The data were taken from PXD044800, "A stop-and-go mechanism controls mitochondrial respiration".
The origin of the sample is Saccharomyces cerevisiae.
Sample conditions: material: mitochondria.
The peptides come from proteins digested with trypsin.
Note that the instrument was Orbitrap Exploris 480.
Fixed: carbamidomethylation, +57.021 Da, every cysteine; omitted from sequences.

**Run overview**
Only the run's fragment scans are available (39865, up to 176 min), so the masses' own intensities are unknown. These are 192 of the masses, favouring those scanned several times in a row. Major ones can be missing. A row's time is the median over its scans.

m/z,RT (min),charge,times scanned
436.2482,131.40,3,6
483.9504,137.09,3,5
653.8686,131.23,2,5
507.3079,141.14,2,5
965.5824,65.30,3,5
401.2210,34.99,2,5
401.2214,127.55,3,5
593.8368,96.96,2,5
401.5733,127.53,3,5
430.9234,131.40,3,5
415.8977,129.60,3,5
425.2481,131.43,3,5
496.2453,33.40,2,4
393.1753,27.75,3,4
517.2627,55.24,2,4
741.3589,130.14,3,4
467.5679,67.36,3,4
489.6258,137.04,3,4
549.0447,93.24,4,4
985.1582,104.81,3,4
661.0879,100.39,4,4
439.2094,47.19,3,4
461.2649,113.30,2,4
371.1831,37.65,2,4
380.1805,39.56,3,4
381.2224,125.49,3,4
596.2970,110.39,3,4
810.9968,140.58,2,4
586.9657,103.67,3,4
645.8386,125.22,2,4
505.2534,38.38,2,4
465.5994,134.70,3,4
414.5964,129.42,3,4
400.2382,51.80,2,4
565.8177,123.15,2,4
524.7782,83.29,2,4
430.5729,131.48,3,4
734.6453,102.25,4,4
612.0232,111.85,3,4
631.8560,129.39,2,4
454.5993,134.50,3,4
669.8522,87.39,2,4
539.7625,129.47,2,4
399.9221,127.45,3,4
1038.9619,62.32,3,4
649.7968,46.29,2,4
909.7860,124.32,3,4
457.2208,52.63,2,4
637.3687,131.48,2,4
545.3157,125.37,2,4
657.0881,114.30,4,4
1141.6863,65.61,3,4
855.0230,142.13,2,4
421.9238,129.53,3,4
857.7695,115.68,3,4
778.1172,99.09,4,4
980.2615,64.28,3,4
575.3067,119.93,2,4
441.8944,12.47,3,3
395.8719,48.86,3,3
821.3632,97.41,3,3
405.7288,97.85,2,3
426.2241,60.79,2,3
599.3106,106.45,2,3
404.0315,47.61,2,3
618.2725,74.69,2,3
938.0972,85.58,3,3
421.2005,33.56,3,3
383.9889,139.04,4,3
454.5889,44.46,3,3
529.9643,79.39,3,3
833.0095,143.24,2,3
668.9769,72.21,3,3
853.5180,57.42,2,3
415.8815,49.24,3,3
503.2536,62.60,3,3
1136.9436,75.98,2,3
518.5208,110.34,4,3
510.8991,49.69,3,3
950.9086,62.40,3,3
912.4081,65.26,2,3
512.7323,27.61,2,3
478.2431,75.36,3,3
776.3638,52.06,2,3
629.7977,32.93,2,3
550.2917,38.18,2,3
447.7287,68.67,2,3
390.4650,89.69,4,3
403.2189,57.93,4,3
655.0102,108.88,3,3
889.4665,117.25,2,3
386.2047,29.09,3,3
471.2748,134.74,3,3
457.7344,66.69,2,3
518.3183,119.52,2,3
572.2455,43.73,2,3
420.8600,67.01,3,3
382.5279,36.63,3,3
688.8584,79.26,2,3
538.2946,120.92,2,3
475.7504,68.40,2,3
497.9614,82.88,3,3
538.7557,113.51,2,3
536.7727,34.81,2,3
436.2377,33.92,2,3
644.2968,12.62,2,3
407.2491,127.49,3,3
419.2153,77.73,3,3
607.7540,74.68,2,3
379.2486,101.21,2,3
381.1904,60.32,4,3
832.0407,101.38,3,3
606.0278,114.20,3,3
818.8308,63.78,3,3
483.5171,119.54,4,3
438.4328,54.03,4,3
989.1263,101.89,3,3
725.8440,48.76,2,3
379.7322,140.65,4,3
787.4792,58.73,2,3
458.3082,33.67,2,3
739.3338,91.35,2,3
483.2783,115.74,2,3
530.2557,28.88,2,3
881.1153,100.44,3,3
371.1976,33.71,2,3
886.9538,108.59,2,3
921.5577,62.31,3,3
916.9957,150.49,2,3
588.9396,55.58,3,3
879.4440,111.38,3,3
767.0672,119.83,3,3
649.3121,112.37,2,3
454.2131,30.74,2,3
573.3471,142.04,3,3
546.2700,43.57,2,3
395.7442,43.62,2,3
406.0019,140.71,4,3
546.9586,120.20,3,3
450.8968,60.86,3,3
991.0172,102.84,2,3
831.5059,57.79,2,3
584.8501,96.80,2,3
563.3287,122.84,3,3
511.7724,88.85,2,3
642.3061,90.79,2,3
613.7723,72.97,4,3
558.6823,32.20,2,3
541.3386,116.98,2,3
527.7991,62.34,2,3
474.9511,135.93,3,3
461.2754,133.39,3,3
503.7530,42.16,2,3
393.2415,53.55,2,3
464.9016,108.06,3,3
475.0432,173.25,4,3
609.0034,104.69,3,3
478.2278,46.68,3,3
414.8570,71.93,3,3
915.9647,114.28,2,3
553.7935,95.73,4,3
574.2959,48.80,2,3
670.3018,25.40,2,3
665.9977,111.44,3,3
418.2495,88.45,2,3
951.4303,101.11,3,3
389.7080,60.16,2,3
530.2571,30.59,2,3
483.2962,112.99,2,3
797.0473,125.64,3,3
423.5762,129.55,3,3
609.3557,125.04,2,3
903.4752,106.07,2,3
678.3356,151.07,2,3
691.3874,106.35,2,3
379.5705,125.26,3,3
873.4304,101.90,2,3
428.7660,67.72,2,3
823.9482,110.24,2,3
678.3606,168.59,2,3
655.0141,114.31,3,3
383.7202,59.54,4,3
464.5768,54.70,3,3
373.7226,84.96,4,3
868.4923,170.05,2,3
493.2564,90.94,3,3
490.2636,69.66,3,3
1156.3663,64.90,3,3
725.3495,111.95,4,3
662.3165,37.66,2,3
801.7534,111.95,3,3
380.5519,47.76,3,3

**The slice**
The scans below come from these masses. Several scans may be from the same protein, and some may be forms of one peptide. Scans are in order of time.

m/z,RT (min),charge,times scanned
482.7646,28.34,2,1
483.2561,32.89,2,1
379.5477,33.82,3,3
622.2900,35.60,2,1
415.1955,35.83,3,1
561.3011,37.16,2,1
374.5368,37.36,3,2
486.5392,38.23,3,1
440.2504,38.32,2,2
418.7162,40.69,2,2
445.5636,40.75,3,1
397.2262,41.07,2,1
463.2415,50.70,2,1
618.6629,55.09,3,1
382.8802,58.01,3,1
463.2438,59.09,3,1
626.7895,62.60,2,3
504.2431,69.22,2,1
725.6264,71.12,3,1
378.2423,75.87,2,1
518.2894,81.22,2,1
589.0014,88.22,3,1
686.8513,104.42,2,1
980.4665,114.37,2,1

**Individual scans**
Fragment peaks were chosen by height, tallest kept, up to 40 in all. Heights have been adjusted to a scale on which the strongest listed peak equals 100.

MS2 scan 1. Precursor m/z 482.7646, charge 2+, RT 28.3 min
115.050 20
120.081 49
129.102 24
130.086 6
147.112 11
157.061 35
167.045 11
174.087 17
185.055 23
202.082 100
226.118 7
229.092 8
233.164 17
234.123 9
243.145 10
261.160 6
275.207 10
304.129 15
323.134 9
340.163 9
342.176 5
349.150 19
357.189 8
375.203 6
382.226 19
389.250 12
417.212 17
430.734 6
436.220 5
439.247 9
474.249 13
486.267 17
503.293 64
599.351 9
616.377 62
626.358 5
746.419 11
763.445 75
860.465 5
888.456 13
Labelled peaks: b(2) at 202.082; y(6) at 763.445; y(4) at 503.293; y(5) at 616.377; Imm-F at 120.081; y(1)-18 at 129.102; b(2)-17 at 185.055; b(3) at 349.150; y(6)^2 at 382.226; a(2) at 174.087; y(4)-17 at 486.267; int. FI-28 at 233.164; precursor-17^2 at 474.249; y(3) at 389.250; y(6)-17 at 746.419; y(1) at 147.112; int. NK at 243.145; y(2) at 275.207; y(7)^2 at 439.247; y(5)-17 at 599.351; int. NNK at 357.189; int. NN at 229.092; y(7)-17^2 at 430.734; y(1)-17 at 130.086; int. FI at 261.160; int. NFI at 375.203; y(7)-17 at 860.465; int. INN at 342.176
Call: SNFINNKK
Reliability: high, 99%
Source protein: Mitochondrial inner membrane protein OXA1 (OXA1, P39952)

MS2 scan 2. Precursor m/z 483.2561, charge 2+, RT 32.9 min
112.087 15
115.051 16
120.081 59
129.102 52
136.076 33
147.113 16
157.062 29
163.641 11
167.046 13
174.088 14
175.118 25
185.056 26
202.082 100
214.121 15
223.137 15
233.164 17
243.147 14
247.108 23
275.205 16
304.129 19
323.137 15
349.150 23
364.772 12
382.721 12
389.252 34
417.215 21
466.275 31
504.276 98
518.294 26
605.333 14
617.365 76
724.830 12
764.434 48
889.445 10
Against scan 1, the neutral mass is about 0.98 Da heavier. The peaks in common include scan 1's b(2), b(3), y(1), y(2) and y(3). Moved by the same mass, divided by the ion's charge: scan 1's y(4) to 504.276, y(5) to 617.365, y(6) to 764.434, y(6)^2 to 382.721.
Labelled peaks: b(2) at 202.082; y(4) at 504.276; y(5) at 617.365; Imm-F at 120.081; y(1)-18 at 129.102; y(6) at 764.434; y(3) at 389.252; b(2)-17 at 185.056; b(3) at 349.150; y(1) at 147.113; y(2) at 275.205; a(2) at 174.088; int. NK at 243.147; y(6)^2 at 382.721
Call: SNFIN[Deamidated]NKK
Reliability: fairly high, 90%
Alternatives: SNFINN[Deamidated]KK (very low, 10%)
Positional isomers that this scan does not fully resolve.
Source protein: Mitochondrial inner membrane protein OXA1 (OXA1, P39952)

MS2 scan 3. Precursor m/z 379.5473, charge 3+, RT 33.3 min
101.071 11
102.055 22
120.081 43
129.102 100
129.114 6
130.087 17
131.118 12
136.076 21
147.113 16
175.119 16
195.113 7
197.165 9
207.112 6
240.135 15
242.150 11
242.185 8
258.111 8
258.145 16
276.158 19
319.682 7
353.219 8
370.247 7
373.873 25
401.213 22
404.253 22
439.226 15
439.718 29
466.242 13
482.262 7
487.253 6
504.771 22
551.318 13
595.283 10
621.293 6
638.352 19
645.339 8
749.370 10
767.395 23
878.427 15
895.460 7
Labelled peaks: y(1)-18 at 129.102; Imm-F at 120.081; y(7)-17^2 at 439.718; precursor-17^3 at 373.873; y(6) at 767.395; y(3) at 404.253; Imm-E at 102.055; y(8)^2 at 504.771; y(5) at 638.352; y(2) at 276.158; y(1)-17 at 130.087; y(1) at 147.113; y(2)-18 at 258.145; y(7)-18^2 at 439.226; y(7)-17 at 878.427; y(4) at 551.318; Imm-Q at 101.071; int. LQ at 242.150; y(6)-18 at 749.370; b(2) at 242.185; b(3)-17 at 353.219; int. QE at 258.111; b(3) at 370.247; y(5)^2 at 319.682; b(4)-17 at 482.262; y(7) at 895.460; b(8)-17^2 at 487.253
Call: KLQESFKEK
Reliability: high, 99%
Source protein: Mitochondrial inner membrane protein OXA1 (OXA1, P39952)

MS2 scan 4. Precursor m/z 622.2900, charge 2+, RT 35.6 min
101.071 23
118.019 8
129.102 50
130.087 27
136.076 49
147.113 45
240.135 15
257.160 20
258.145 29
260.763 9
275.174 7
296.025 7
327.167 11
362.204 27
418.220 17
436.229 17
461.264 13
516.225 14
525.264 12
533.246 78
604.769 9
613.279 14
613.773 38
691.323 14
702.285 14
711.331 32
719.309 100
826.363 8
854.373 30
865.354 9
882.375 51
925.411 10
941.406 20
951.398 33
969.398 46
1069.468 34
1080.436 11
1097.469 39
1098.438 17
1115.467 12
Labelled peaks: b(6) at 719.309; b(4) at 533.246; b(7) at 882.375; y(1)-18 at 129.102; Imm-Y at 136.076; b(8) at 969.398; y(1) at 147.113; b(9) at 1097.469; precursor-17^2 at 613.773; y(9)-18 at 1069.468; b(8)-18 at 951.398; y(6) at 711.331; y(2)-17 at 258.145; y(1)-17 at 130.087; y(3) at 362.204; Imm-Q at 101.071; a(8) at 941.406; y(2)-18 at 257.160; b(3) at 418.220; precursor-18^2 at 613.279; b(6)-17 at 702.285; b(4)-17 at 516.225; y(4) at 525.264; b(9)-17 at 1080.436; b(7)-17 at 865.354; y(7) at 826.363; y(2) at 275.174
Call: RFNN[Deamidated]GEYSQK
Reliability: high, 99%
Source protein: Mitochondrial metalloendopeptidase OMA1 (OMA1, P36163)

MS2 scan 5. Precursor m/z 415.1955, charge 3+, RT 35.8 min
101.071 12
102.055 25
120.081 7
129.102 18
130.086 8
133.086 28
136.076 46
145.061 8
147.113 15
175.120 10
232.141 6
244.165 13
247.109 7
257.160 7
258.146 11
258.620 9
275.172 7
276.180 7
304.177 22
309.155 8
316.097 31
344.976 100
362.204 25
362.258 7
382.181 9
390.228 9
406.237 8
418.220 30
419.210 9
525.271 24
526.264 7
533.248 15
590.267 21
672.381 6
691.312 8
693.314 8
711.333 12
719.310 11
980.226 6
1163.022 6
The same neutral mass as scan 4, at another charge and at about the same time. The peaks in common include that scan's b(3), b(4), b(6), y(1), y(2), y(3), y(4) and y(6).
Labelled peaks: Imm-Y at 136.076; b(3) at 418.220; y(3) at 362.204; Imm-E at 102.055; y(4) at 525.271; b(2) at 304.177; b(5) at 590.267; y(1)-18 at 129.102; b(4) at 533.248; y(1) at 147.113; y(6) at 711.333; Imm-Q at 101.071; b(6) at 719.310; y(2)-17 at 258.146; a(3) at 390.228; y(1)-17 at 130.086; a(6) at 691.312; y(6)-18 at 693.314; y(2)-18 at 257.160; a(2) at 276.180; y(2) at 275.172; Imm-F at 120.081
Call: RFNN[Deamidated]GEYSQK
Reliability: fairly high, 95%
Source protein: Mitochondrial metalloendopeptidase OMA1 (OMA1, P36163)

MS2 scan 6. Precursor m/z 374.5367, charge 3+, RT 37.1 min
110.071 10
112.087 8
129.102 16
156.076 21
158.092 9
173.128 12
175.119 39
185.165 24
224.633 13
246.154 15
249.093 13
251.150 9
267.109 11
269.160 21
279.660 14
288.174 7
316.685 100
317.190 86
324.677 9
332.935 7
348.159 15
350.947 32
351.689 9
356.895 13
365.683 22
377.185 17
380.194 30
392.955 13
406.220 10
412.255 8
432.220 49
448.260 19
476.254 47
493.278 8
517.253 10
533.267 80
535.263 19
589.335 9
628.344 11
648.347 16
Labelled peaks: y(3) at 317.190; y(5) at 533.267; y(4) at 432.220; b(4) at 476.254; y(1) at 175.119; a(4) at 448.260; b(3) at 377.185; int. TM[Oxidation]V at 348.159; y(2) at 246.154; y(6)-18 at 628.344; y(1)-17 at 158.092; b(5) at 589.335; b(4)-64 at 412.255; Imm-R-17 at 112.087
Call: KTM[Oxidation]VLTDAAR
Reliability: high, 99%
Source protein: Mitochondrial inner membrane i-AAA protease supercomplex subunit YME1 (YME1, P32795)

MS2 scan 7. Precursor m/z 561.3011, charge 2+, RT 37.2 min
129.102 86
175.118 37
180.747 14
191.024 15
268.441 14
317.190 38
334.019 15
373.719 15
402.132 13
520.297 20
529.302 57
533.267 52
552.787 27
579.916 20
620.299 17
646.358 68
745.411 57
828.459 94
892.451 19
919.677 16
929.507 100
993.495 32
Same neutral mass as scan 6, at another charge and at about the same time. The peaks in common include that scan's y(1), y(3) and y(5).
Labelled peaks: y(6) at 646.358; precursor-64^2 at 529.302; y(7) at 745.411; y(5) at 533.267; y(3) at 317.190; y(1) at 175.118; y(9) at 993.495; precursor-17^2 at 552.787; y(8) at 892.451
Call: KTM[Oxidation]VLTDAAR
Reliability: high, 99%
Source protein: Mitochondrial inner membrane i-AAA protease supercomplex subunit YME1 (YME1, P32795)

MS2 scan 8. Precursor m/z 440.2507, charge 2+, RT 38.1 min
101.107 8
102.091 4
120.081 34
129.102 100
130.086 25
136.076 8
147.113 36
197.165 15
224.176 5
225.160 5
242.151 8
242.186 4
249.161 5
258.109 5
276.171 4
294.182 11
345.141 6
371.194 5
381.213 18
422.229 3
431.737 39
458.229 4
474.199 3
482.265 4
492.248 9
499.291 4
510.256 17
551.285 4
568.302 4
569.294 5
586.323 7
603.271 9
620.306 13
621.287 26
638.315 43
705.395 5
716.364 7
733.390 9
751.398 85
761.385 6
Relative to scan 3, this peptide measures about 257.13 Da lighter. Recurring here: scan 3's b(2) and y(1). Moved by the same mass: that scan's y(4) to 294.182 (y(2) here), y(5) to 381.213 (y(3) here), y(6) to 510.256 (y(4) here), y(7) to 638.315 (y(5) here).
Labelled peaks: y(1)-18 at 129.102; y(6) at 751.398; y(5) at 638.315; precursor-17^2 at 431.737; y(1) at 147.113; Imm-F at 120.081; y(5)-17 at 621.287; y(1)-17 at 130.086; y(3) at 381.213; y(4) at 510.256; y(5)-18 at 620.306; y(2) at 294.182; b(6) at 733.390; y(4)-18 at 492.248; int. LQ at 242.151; a(1) at 101.107; b(6)-17 at 716.364; b(5) at 586.323; int. QES at 345.141; int. QE at 258.109; a(6) at 705.395; b(5)-17 at 569.294; b(2)-17 at 225.160; b(2)-18 at 224.176; int. LQE at 371.194; b(4) at 499.291; y(2)-18 at 276.171; b(2) at 242.186; b(4)-17 at 482.265; b(5)-18 at 568.302
Call: KLQESFK
Reliability: high, 99%
Source protein: Mitochondrial inner membrane protein OXA1 (OXA1, P39952)

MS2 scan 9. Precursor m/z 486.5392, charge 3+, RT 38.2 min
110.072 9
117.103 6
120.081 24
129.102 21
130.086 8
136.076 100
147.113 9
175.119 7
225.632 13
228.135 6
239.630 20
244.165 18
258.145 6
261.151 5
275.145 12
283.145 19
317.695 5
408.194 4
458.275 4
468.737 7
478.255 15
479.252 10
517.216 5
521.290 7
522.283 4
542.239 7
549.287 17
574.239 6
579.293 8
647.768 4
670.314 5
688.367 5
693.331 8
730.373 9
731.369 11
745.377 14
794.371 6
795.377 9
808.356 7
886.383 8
Labelled peaks: Imm-Y at 136.076; Imm-F at 120.081; y(1)-18 at 129.102; a(2) at 283.145; Imm-H at 110.072; y(1) at 147.113; y(7) at 886.383; y(1)-17 at 130.086; y(9)-64^2 at 542.239; y(9)^2 at 574.239; y(2)-17 at 258.145; y(8)^2 at 517.216; y(5) at 670.314; y(10)^2 at 647.768
Call: YFNM[Oxidation]SEHEEQK
Reliability: high, 99%
Source protein: Protein PET117, mitochondrial (PET117, Q02771)

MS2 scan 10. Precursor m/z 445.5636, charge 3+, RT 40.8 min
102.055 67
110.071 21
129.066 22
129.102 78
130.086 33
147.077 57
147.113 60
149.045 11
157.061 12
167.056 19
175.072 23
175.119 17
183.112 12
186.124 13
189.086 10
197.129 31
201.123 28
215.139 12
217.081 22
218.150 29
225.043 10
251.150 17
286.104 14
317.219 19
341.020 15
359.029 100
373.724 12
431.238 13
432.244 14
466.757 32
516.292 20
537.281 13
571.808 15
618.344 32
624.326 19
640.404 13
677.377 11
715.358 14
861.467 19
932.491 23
Labelled peaks: y(1)-18 at 129.102; Imm-E at 102.055; y(1) at 147.113; a(2) at 147.077; y(1)-17 at 130.086; y(9)^2 at 466.757; y(6) at 618.344; y(2) at 218.150; y(2)-17 at 201.123; b(2) at 175.072; int. SE at 217.081; y(10)^2 at 516.292; y(3) at 317.219; y(12)^2 at 624.326; y(8) at 861.467; y(11)-18^2 at 571.808; b(3)-18 at 286.104; y(4) at 432.244; y(8)^2 at 431.238; b(2)-18 at 157.061; y(7)^2 at 373.724; int. SE-28 at 189.086
Call: SSEVADKSVDVAK
Reliability: high, 99%
Source protein: Mitochondrial inner membrane i-AAA protease supercomplex subunit YME1 (YME1, P32795)

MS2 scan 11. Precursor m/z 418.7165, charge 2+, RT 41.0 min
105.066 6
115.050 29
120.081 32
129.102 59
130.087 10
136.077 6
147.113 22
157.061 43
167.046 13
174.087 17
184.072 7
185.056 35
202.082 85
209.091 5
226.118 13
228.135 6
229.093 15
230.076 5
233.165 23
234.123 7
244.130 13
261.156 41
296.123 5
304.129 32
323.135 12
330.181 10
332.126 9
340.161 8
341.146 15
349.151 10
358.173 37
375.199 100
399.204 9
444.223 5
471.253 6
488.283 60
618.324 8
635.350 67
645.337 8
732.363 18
Compared with scan 1, the neutral mass is about 128.10 Da lighter. Recurring here: that scan's b(2), b(3) and y(1). Shifted by that mass: that scan's y(3) to 261.156 (y(2) here), y(4) to 375.199 (y(3) here), y(5) to 488.283 (y(4) here), y(6) to 635.350 (y(5) here).
Labelled peaks: y(3) at 375.199; b(2) at 202.082; y(5) at 635.350; y(4) at 488.283; y(1)-18 at 129.102; y(2) at 261.156; y(3)-17 at 358.173; b(2)-17 at 185.056; Imm-F at 120.081; y(1) at 147.113; y(6)-17 at 732.363; a(2) at 174.087; int. NN at 229.093; y(2)-17 at 244.130; y(1)-17 at 130.087; b(3) at 349.151; b(3)-17 at 332.126; y(5)-17 at 618.324; b(2)-18 at 184.072; y(4)-17 at 471.253; int. IN at 228.135; b(4)-18 at 444.223
Call: SNFINNK
Reliability: high, 99%
Source protein: Mitochondrial inner membrane protein OXA1 (OXA1, P39952)

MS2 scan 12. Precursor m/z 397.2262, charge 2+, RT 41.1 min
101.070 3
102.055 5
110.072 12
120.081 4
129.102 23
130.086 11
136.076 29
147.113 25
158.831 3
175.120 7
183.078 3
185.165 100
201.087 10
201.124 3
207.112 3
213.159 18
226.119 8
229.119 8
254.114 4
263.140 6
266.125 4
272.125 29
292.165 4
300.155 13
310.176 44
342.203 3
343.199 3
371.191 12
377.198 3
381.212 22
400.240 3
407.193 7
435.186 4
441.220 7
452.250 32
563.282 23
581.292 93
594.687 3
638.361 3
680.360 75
Labelled peaks: a(2) at 185.165; y(5) at 581.292; y(6) at 680.360; y(2) at 310.176; y(4) at 452.250; int. EAA at 272.125; Imm-Y at 136.076; y(1) at 147.113; y(5)-18 at 563.282; y(1)-18 at 129.102; y(3) at 381.212; b(2) at 213.159; int. VEA at 300.155; int. VEAA at 371.191; y(1)-17 at 130.086; int. EA at 201.087; int. VE at 229.119; Imm-E at 102.055; int. EAA-18 at 254.114; y(2)-18 at 292.165; int. EAAY at 435.186; int. VE-28 at 201.124; b(3) at 342.203
Call: IVEAAYK
Reliability: high, 99%
Source protein: Mitochondrial metalloendopeptidase OMA1 (OMA1, P36163)

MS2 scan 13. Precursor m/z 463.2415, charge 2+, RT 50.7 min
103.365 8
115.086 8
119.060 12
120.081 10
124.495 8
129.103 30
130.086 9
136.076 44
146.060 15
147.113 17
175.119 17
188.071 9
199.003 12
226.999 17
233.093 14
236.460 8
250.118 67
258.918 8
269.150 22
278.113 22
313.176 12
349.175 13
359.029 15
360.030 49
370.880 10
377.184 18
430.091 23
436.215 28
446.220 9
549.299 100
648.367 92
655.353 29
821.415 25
Labelled peaks: y(5) at 549.299; y(6) at 648.367; a(2) at 250.118; Imm-Y at 136.076; y(4) at 436.215; b(2) at 278.113; b(3) at 377.184; y(1) at 175.119
Call: NYVLSSSR
Reliability: fairly high, 95%
Source protein: Cytochrome c mitochondrial import factor CYC2 (CYC2, P38909)

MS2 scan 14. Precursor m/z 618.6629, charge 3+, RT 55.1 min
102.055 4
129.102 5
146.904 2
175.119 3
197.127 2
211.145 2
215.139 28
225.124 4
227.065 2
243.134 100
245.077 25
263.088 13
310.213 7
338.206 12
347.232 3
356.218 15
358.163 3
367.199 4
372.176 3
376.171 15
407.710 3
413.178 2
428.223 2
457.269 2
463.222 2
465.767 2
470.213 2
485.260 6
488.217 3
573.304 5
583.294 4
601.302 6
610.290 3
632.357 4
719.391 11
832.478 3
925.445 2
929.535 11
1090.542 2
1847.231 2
Labelled peaks: y(4)-17^2 at 215.139; y(7) at 719.391; y(9) at 929.535; b(2)^2 at 129.102; y(6) at 632.357; Imm-E at 102.055; y(3) at 347.232; y(8) at 832.478; b(7) at 925.445; b(7)^2 at 463.222
Call: KKYETM[Oxidation]QPLSGEVVTK
Reliability: fairly high, 90%
Source protein: Protein PET117, mitochondrial (PET117, Q02771)

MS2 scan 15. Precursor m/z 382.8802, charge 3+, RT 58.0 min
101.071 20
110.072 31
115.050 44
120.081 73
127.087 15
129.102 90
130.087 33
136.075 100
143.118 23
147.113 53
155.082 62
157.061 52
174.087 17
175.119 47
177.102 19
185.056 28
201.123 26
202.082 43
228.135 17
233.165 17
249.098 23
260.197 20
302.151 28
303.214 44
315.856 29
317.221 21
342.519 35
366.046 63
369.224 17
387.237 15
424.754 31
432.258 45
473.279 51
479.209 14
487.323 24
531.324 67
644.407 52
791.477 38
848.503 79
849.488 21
Labelled peaks: y(7) at 848.503; Imm-F at 120.081; y(4) at 531.324; int. PG at 155.082; y(5) at 644.407; y(8)^2 at 473.279; y(1) at 175.119; y(3) at 432.258; y(2) at 303.214; b(2) at 202.082; y(6) at 791.477; y(7)^2 at 424.754; y(8)^3 at 315.856; b(2)-17 at 185.056; int. PGF at 302.151; a(2) at 174.087; y(6)-18^2 at 387.237; int. PG-28 at 127.087
Call: SNPGFIVEKR
Reliability: high, 99%
Source protein: Large ribosomal subunit protein uL30m (MRPL33, P20084)

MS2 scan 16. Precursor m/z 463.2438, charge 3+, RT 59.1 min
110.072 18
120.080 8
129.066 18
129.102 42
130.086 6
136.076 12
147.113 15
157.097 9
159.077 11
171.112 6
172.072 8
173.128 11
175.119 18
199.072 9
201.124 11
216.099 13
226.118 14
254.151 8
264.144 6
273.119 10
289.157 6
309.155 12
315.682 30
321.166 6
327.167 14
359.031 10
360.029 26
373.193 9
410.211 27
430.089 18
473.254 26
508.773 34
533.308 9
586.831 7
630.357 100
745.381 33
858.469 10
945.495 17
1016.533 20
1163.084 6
Labelled peaks: y(5) at 630.357; int. GV-28 at 129.102; y(9)^2 at 508.773; y(6) at 745.381; y(5)^2 at 315.682; y(8)^2 at 473.254; y(9) at 1016.533; y(1) at 175.119; y(8) at 945.495; b(2) at 216.099; int. AS at 159.077; int. SL-28 at 173.128; int. SL at 201.124; y(7) at 858.469; b(3) at 273.119; y(4) at 533.308; int. GV at 157.097; y(6)^2 at 373.193; b(2)-17 at 199.072; int. NG at 172.072; int. VA at 171.112
Call: TNGVASLDPTKER
Reliability: high, 99%
Source protein: Protein PET117, mitochondrial (PET117, Q02771)

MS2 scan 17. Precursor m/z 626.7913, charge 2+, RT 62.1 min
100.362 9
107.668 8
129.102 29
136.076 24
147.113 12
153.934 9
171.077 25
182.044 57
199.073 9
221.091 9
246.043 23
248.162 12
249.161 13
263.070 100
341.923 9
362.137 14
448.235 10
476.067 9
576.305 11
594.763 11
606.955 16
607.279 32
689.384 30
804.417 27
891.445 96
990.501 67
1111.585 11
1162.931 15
Labelled peaks: nothing assigned
Call: unidentified

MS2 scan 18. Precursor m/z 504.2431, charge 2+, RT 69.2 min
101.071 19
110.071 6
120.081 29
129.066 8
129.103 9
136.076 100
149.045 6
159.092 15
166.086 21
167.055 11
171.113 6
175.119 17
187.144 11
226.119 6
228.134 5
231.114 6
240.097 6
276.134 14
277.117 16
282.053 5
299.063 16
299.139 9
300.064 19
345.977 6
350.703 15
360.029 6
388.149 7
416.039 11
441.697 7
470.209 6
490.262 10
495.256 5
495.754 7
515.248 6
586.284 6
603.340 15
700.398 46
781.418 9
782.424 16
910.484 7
Labelled peaks: Imm-F at 120.081; y(1) at 166.086; Imm-Q at 101.071; y(2)-17 at 277.117; y(2)-18 at 276.134; b(6) at 515.248; b(7) at 586.284; b(2) at 171.113; b(3) at 228.134
Call: LGGETGAQQF
Reliability: fairly high, 85%
Source protein: Mitochondrial inner membrane protein OXA1 (OXA1, P39952)

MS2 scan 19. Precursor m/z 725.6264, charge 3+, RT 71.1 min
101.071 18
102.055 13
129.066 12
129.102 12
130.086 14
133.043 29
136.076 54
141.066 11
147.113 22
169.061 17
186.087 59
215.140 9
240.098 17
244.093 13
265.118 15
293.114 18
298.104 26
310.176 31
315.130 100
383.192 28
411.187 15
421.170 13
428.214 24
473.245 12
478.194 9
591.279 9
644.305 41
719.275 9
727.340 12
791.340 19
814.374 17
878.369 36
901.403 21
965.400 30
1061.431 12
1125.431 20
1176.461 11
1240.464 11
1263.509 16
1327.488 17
Labelled peaks: b(3) at 315.130; b(2) at 186.087; Imm-Y at 136.076; y(5) at 644.305; y(7) at 878.369; y(2) at 310.176; y(8) at 965.400; Imm-C(cam) at 133.043; b(3)-17 at 298.104; b(4) at 428.214; y(1) at 147.113; y(8)-64 at 901.403; y(9) at 1125.431; y(6) at 791.340; Imm-Q at 101.071; int. YE at 293.114; b(2)-17 at 169.061; y(11) at 1327.488; y(7)-64 at 814.374; b(4)-17 at 411.187; int. YE-28 at 265.118; y(1)-17 at 130.086; int. YEQ at 421.170; Imm-E at 102.055; int. NE at 244.093; y(3) at 473.245; y(9)-64 at 1061.431; y(1)-18 at 129.102; y(6)-64 at 727.340; y(10) at 1240.464; y(10)-64 at 1176.461; b(5) at 591.279; y(12)-18^2 at 719.275
Call: ANEIYEQSDCSSM[Oxidation]GNYYK
Reliability: high, 99%
Source protein: Mitochondrial metalloendopeptidase OMA1 (OMA1, P36163)

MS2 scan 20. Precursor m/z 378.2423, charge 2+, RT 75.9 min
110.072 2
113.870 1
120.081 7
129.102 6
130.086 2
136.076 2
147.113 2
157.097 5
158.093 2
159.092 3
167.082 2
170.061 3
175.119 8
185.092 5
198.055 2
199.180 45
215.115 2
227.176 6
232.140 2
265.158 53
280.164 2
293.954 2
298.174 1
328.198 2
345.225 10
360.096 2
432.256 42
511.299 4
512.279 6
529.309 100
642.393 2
Labelled peaks: y(5) at 529.309; y(5)^2 at 265.158; a(2) at 199.180; y(4) at 432.256; y(3) at 345.225; y(1) at 175.119; y(5)-17 at 512.279; b(2) at 227.176; int. PS at 185.092; int. PS-28 at 157.097; y(5)-18 at 511.299; y(2) at 232.140; int. LPS-18 at 280.164; y(1)-17 at 158.093; y(2)-17 at 215.115; y(6) at 642.393; y(3)-17 at 328.198; int. PS-18 at 167.082; int. LPS at 298.174
Call: LLPSLGR
Reliability: high, 99%
Source protein: Cytochrome c peroxidase, mitochondrial (CCP1, P00431)

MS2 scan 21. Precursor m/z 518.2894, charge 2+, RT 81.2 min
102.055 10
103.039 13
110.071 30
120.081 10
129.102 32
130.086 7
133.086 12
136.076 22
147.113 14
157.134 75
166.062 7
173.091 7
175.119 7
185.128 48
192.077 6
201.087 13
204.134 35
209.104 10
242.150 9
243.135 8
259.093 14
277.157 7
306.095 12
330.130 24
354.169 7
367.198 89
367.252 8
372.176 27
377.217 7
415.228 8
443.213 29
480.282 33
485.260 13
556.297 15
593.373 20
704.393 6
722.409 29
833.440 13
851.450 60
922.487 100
Labelled peaks: y(8) at 922.487; y(3) at 367.198; a(2) at 157.134; y(7) at 851.450; b(2) at 185.128; y(2) at 204.134; y(4) at 480.282; y(1)-18 at 129.102; b(4) at 443.213; y(6) at 722.409; int. EEL at 372.176; int. AEE at 330.130; Imm-Y at 136.076; b(5) at 556.297; int. EE at 259.093; y(1) at 147.113; int. AE at 201.087; y(7)-18 at 833.440; int. EELI at 485.260; Imm-E at 102.055; int. EL at 243.135; int. IY at 277.157; int. EEL-18 at 354.169; y(1)-17 at 130.086; int. AE-28 at 173.091; y(6)-18 at 704.393
Call: IAEELIYGK
Reliability: high, 99%
Source protein: Mitochondrial inner membrane i-AAA protease supercomplex subunit YME1 (YME1, P32795)

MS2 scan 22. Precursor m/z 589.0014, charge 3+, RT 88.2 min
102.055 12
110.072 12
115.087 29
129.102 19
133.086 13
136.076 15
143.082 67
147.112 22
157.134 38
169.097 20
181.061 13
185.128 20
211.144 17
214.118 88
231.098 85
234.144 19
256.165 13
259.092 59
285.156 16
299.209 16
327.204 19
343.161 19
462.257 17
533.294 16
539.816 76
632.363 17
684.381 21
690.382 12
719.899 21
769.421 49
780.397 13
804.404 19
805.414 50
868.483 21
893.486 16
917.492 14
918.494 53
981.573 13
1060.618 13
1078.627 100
Labelled peaks: y(10) at 1078.627; b(3) at 214.118; y(10)^2 at 539.816; b(2) at 143.082; y(7) at 769.421; int. AL-28 at 157.134; a(2) at 115.087; y(1) at 147.112; y(14)^2 at 719.899; y(13)^2 at 684.381; y(8) at 868.483; int. AL at 185.128; y(1)-18 at 129.102; b(4) at 327.204; int. PL at 211.144; y(6) at 632.363; y(4) at 462.257; a(4) at 299.209; y(5) at 533.294; y(10)-18 at 1060.618; y(9) at 981.573; int. AAL at 256.165; Imm-E at 102.055; Imm-H at 110.072
Call: AAALASTTPLVHVASVEK
Reliability: high, 99%
Source protein: Cytochrome c peroxidase, mitochondrial (CCP1, P00431)

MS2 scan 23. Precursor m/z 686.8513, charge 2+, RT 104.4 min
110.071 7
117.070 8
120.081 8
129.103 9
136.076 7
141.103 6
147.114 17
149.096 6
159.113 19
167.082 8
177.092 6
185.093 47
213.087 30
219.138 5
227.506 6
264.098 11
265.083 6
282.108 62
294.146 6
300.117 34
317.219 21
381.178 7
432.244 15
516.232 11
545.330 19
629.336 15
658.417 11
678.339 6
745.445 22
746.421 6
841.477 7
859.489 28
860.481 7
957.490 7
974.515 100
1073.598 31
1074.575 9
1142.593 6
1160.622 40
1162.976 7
Labelled peaks: y(9) at 974.515; b(3)-18 at 282.108; a(2) at 185.093; y(11) at 1160.622; b(3) at 300.117; y(10) at 1073.598; b(2) at 213.087; y(8) at 859.489; y(7) at 745.445; y(3) at 317.219; y(5) at 545.330; y(1) at 147.114; y(4) at 432.244; y(12)^2 at 629.336; y(6) at 658.417; y(1)-18 at 129.103; y(9)-17 at 957.490; b(4)-18 at 381.178; y(8)-18 at 841.477; y(11)-18 at 1142.593; precursor-17^2 at 678.339
Call: DPSVDNSLLDGIK
Reliability: high, 99%
Source protein: Mitochondrial metalloendopeptidase OMA1 (OMA1, P36163)

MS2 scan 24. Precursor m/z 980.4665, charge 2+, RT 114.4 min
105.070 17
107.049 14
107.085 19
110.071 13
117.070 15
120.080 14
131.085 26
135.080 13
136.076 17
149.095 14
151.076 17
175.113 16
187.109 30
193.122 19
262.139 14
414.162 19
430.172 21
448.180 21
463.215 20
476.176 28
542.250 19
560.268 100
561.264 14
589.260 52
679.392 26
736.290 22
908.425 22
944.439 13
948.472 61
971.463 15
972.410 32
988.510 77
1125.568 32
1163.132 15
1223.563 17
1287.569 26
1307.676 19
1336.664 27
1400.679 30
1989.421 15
Labelled peaks: y(5) at 560.268; y(9) at 988.510; precursor-64^2 at 948.472; b(5) at 589.260; b(8) at 972.410; y(10) at 1125.568; b(12) at 1400.679; b(4) at 476.176; b(12)-64 at 1336.664; b(11) at 1287.569; b(6) at 736.290; b(8)-64 at 908.425; a(4) at 448.180; y(4) at 463.215; int. PSND at 414.162; y(12)-64 at 1307.676; y(5)-18 at 542.250; Imm-Y at 136.076; precursor-18^2 at 971.463; a(5) at 561.264; Imm-F at 120.080; y(2) at 262.139; Imm-H at 110.071
Call: [Gln->pyro-Glu]-QNSYIM[Oxidation]VHPFALPSNDK
Reliability: high, 99%
Source protein: Ammonia transport outward protein 2 (ATO2, P32907)

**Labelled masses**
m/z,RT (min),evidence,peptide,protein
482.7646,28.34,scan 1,SNFINNKK,OXA1
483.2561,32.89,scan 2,SNFIN[Deamidated]NKK (site uncertain),OXA1
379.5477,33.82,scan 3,KLQESFKEK,OXA1
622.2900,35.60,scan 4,RFNN[Deamidated]GEYSQK,OMA1
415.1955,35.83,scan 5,RFNN[Deamidated]GEYSQK,OMA1
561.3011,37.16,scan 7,KTM[Oxidation]VLTDAAR,YME1
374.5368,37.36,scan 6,KTM[Oxidation]VLTDAAR,YME1
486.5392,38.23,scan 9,YFNM[Oxidation]SEHEEQK,PET117
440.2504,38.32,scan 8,KLQESFK,OXA1
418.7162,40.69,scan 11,SNFINNK,OXA1
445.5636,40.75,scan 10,SSEVADKSVDVAK,YME1
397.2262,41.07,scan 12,IVEAAYK,OMA1
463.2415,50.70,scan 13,NYVLSSSR,CYC2
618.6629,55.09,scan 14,KKYETM[Oxidation]QPLSGEVVTK,PET117
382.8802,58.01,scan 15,SNPGFIVEKR,MRPL33
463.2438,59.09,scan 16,TNGVASLDPTKER,PET117
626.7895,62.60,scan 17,unknown,-
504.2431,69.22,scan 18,LGGETGAQQF,OXA1
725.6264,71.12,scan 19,ANEIYEQSDCSSM[Oxidation]GNYYK,OMA1
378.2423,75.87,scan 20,LLPSLGR,CCP1
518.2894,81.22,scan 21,IAEELIYGK,YME1
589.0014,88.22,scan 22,AAALASTTPLVHVASVEK,CCP1
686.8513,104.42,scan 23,DPSVDNSLLDGIK,OMA1
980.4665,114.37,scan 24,[Gln->pyro-Glu]-QNSYIM[Oxidation]VHPFALPSNDK,ATO2

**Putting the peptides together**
- Scans 1, 2, 3, 8, 11 and 18: 5 peptides of Mitochondrial inner membrane protein OXA1 (OXA1, P39952). These scans cover residues 263-272, 375-383 and 395-402 of its 402 residues.
- Scans 4, 5, 12, 19 and 23: 4 peptides of Mitochondrial metalloendopeptidase OMA1 (OMA1, P36163). These scans cover residues 43-52, 139-158 and 323-340 of its 345 residues.
- Scans 6, 7, 10 and 21: 3 peptides of Mitochondrial inner membrane i-AAA protease supercomplex subunit YME1 (YME1, P32795). These scans cover residues 263-275, 525-534 and 600-608 of its 747 residues.
- Scans 9, 14 and 16: 3 peptides of Protein PET117, mitochondrial (PET117, Q02771). These scans cover residues 53-65, 68-78 and 82-97 of its 107 residues.
- Scans 20 and 22: 2 peptides of Cytochrome c peroxidase, mitochondrial (CCP1, P00431). These scans cover residues 7-13 and 62-79 of its 361 residues.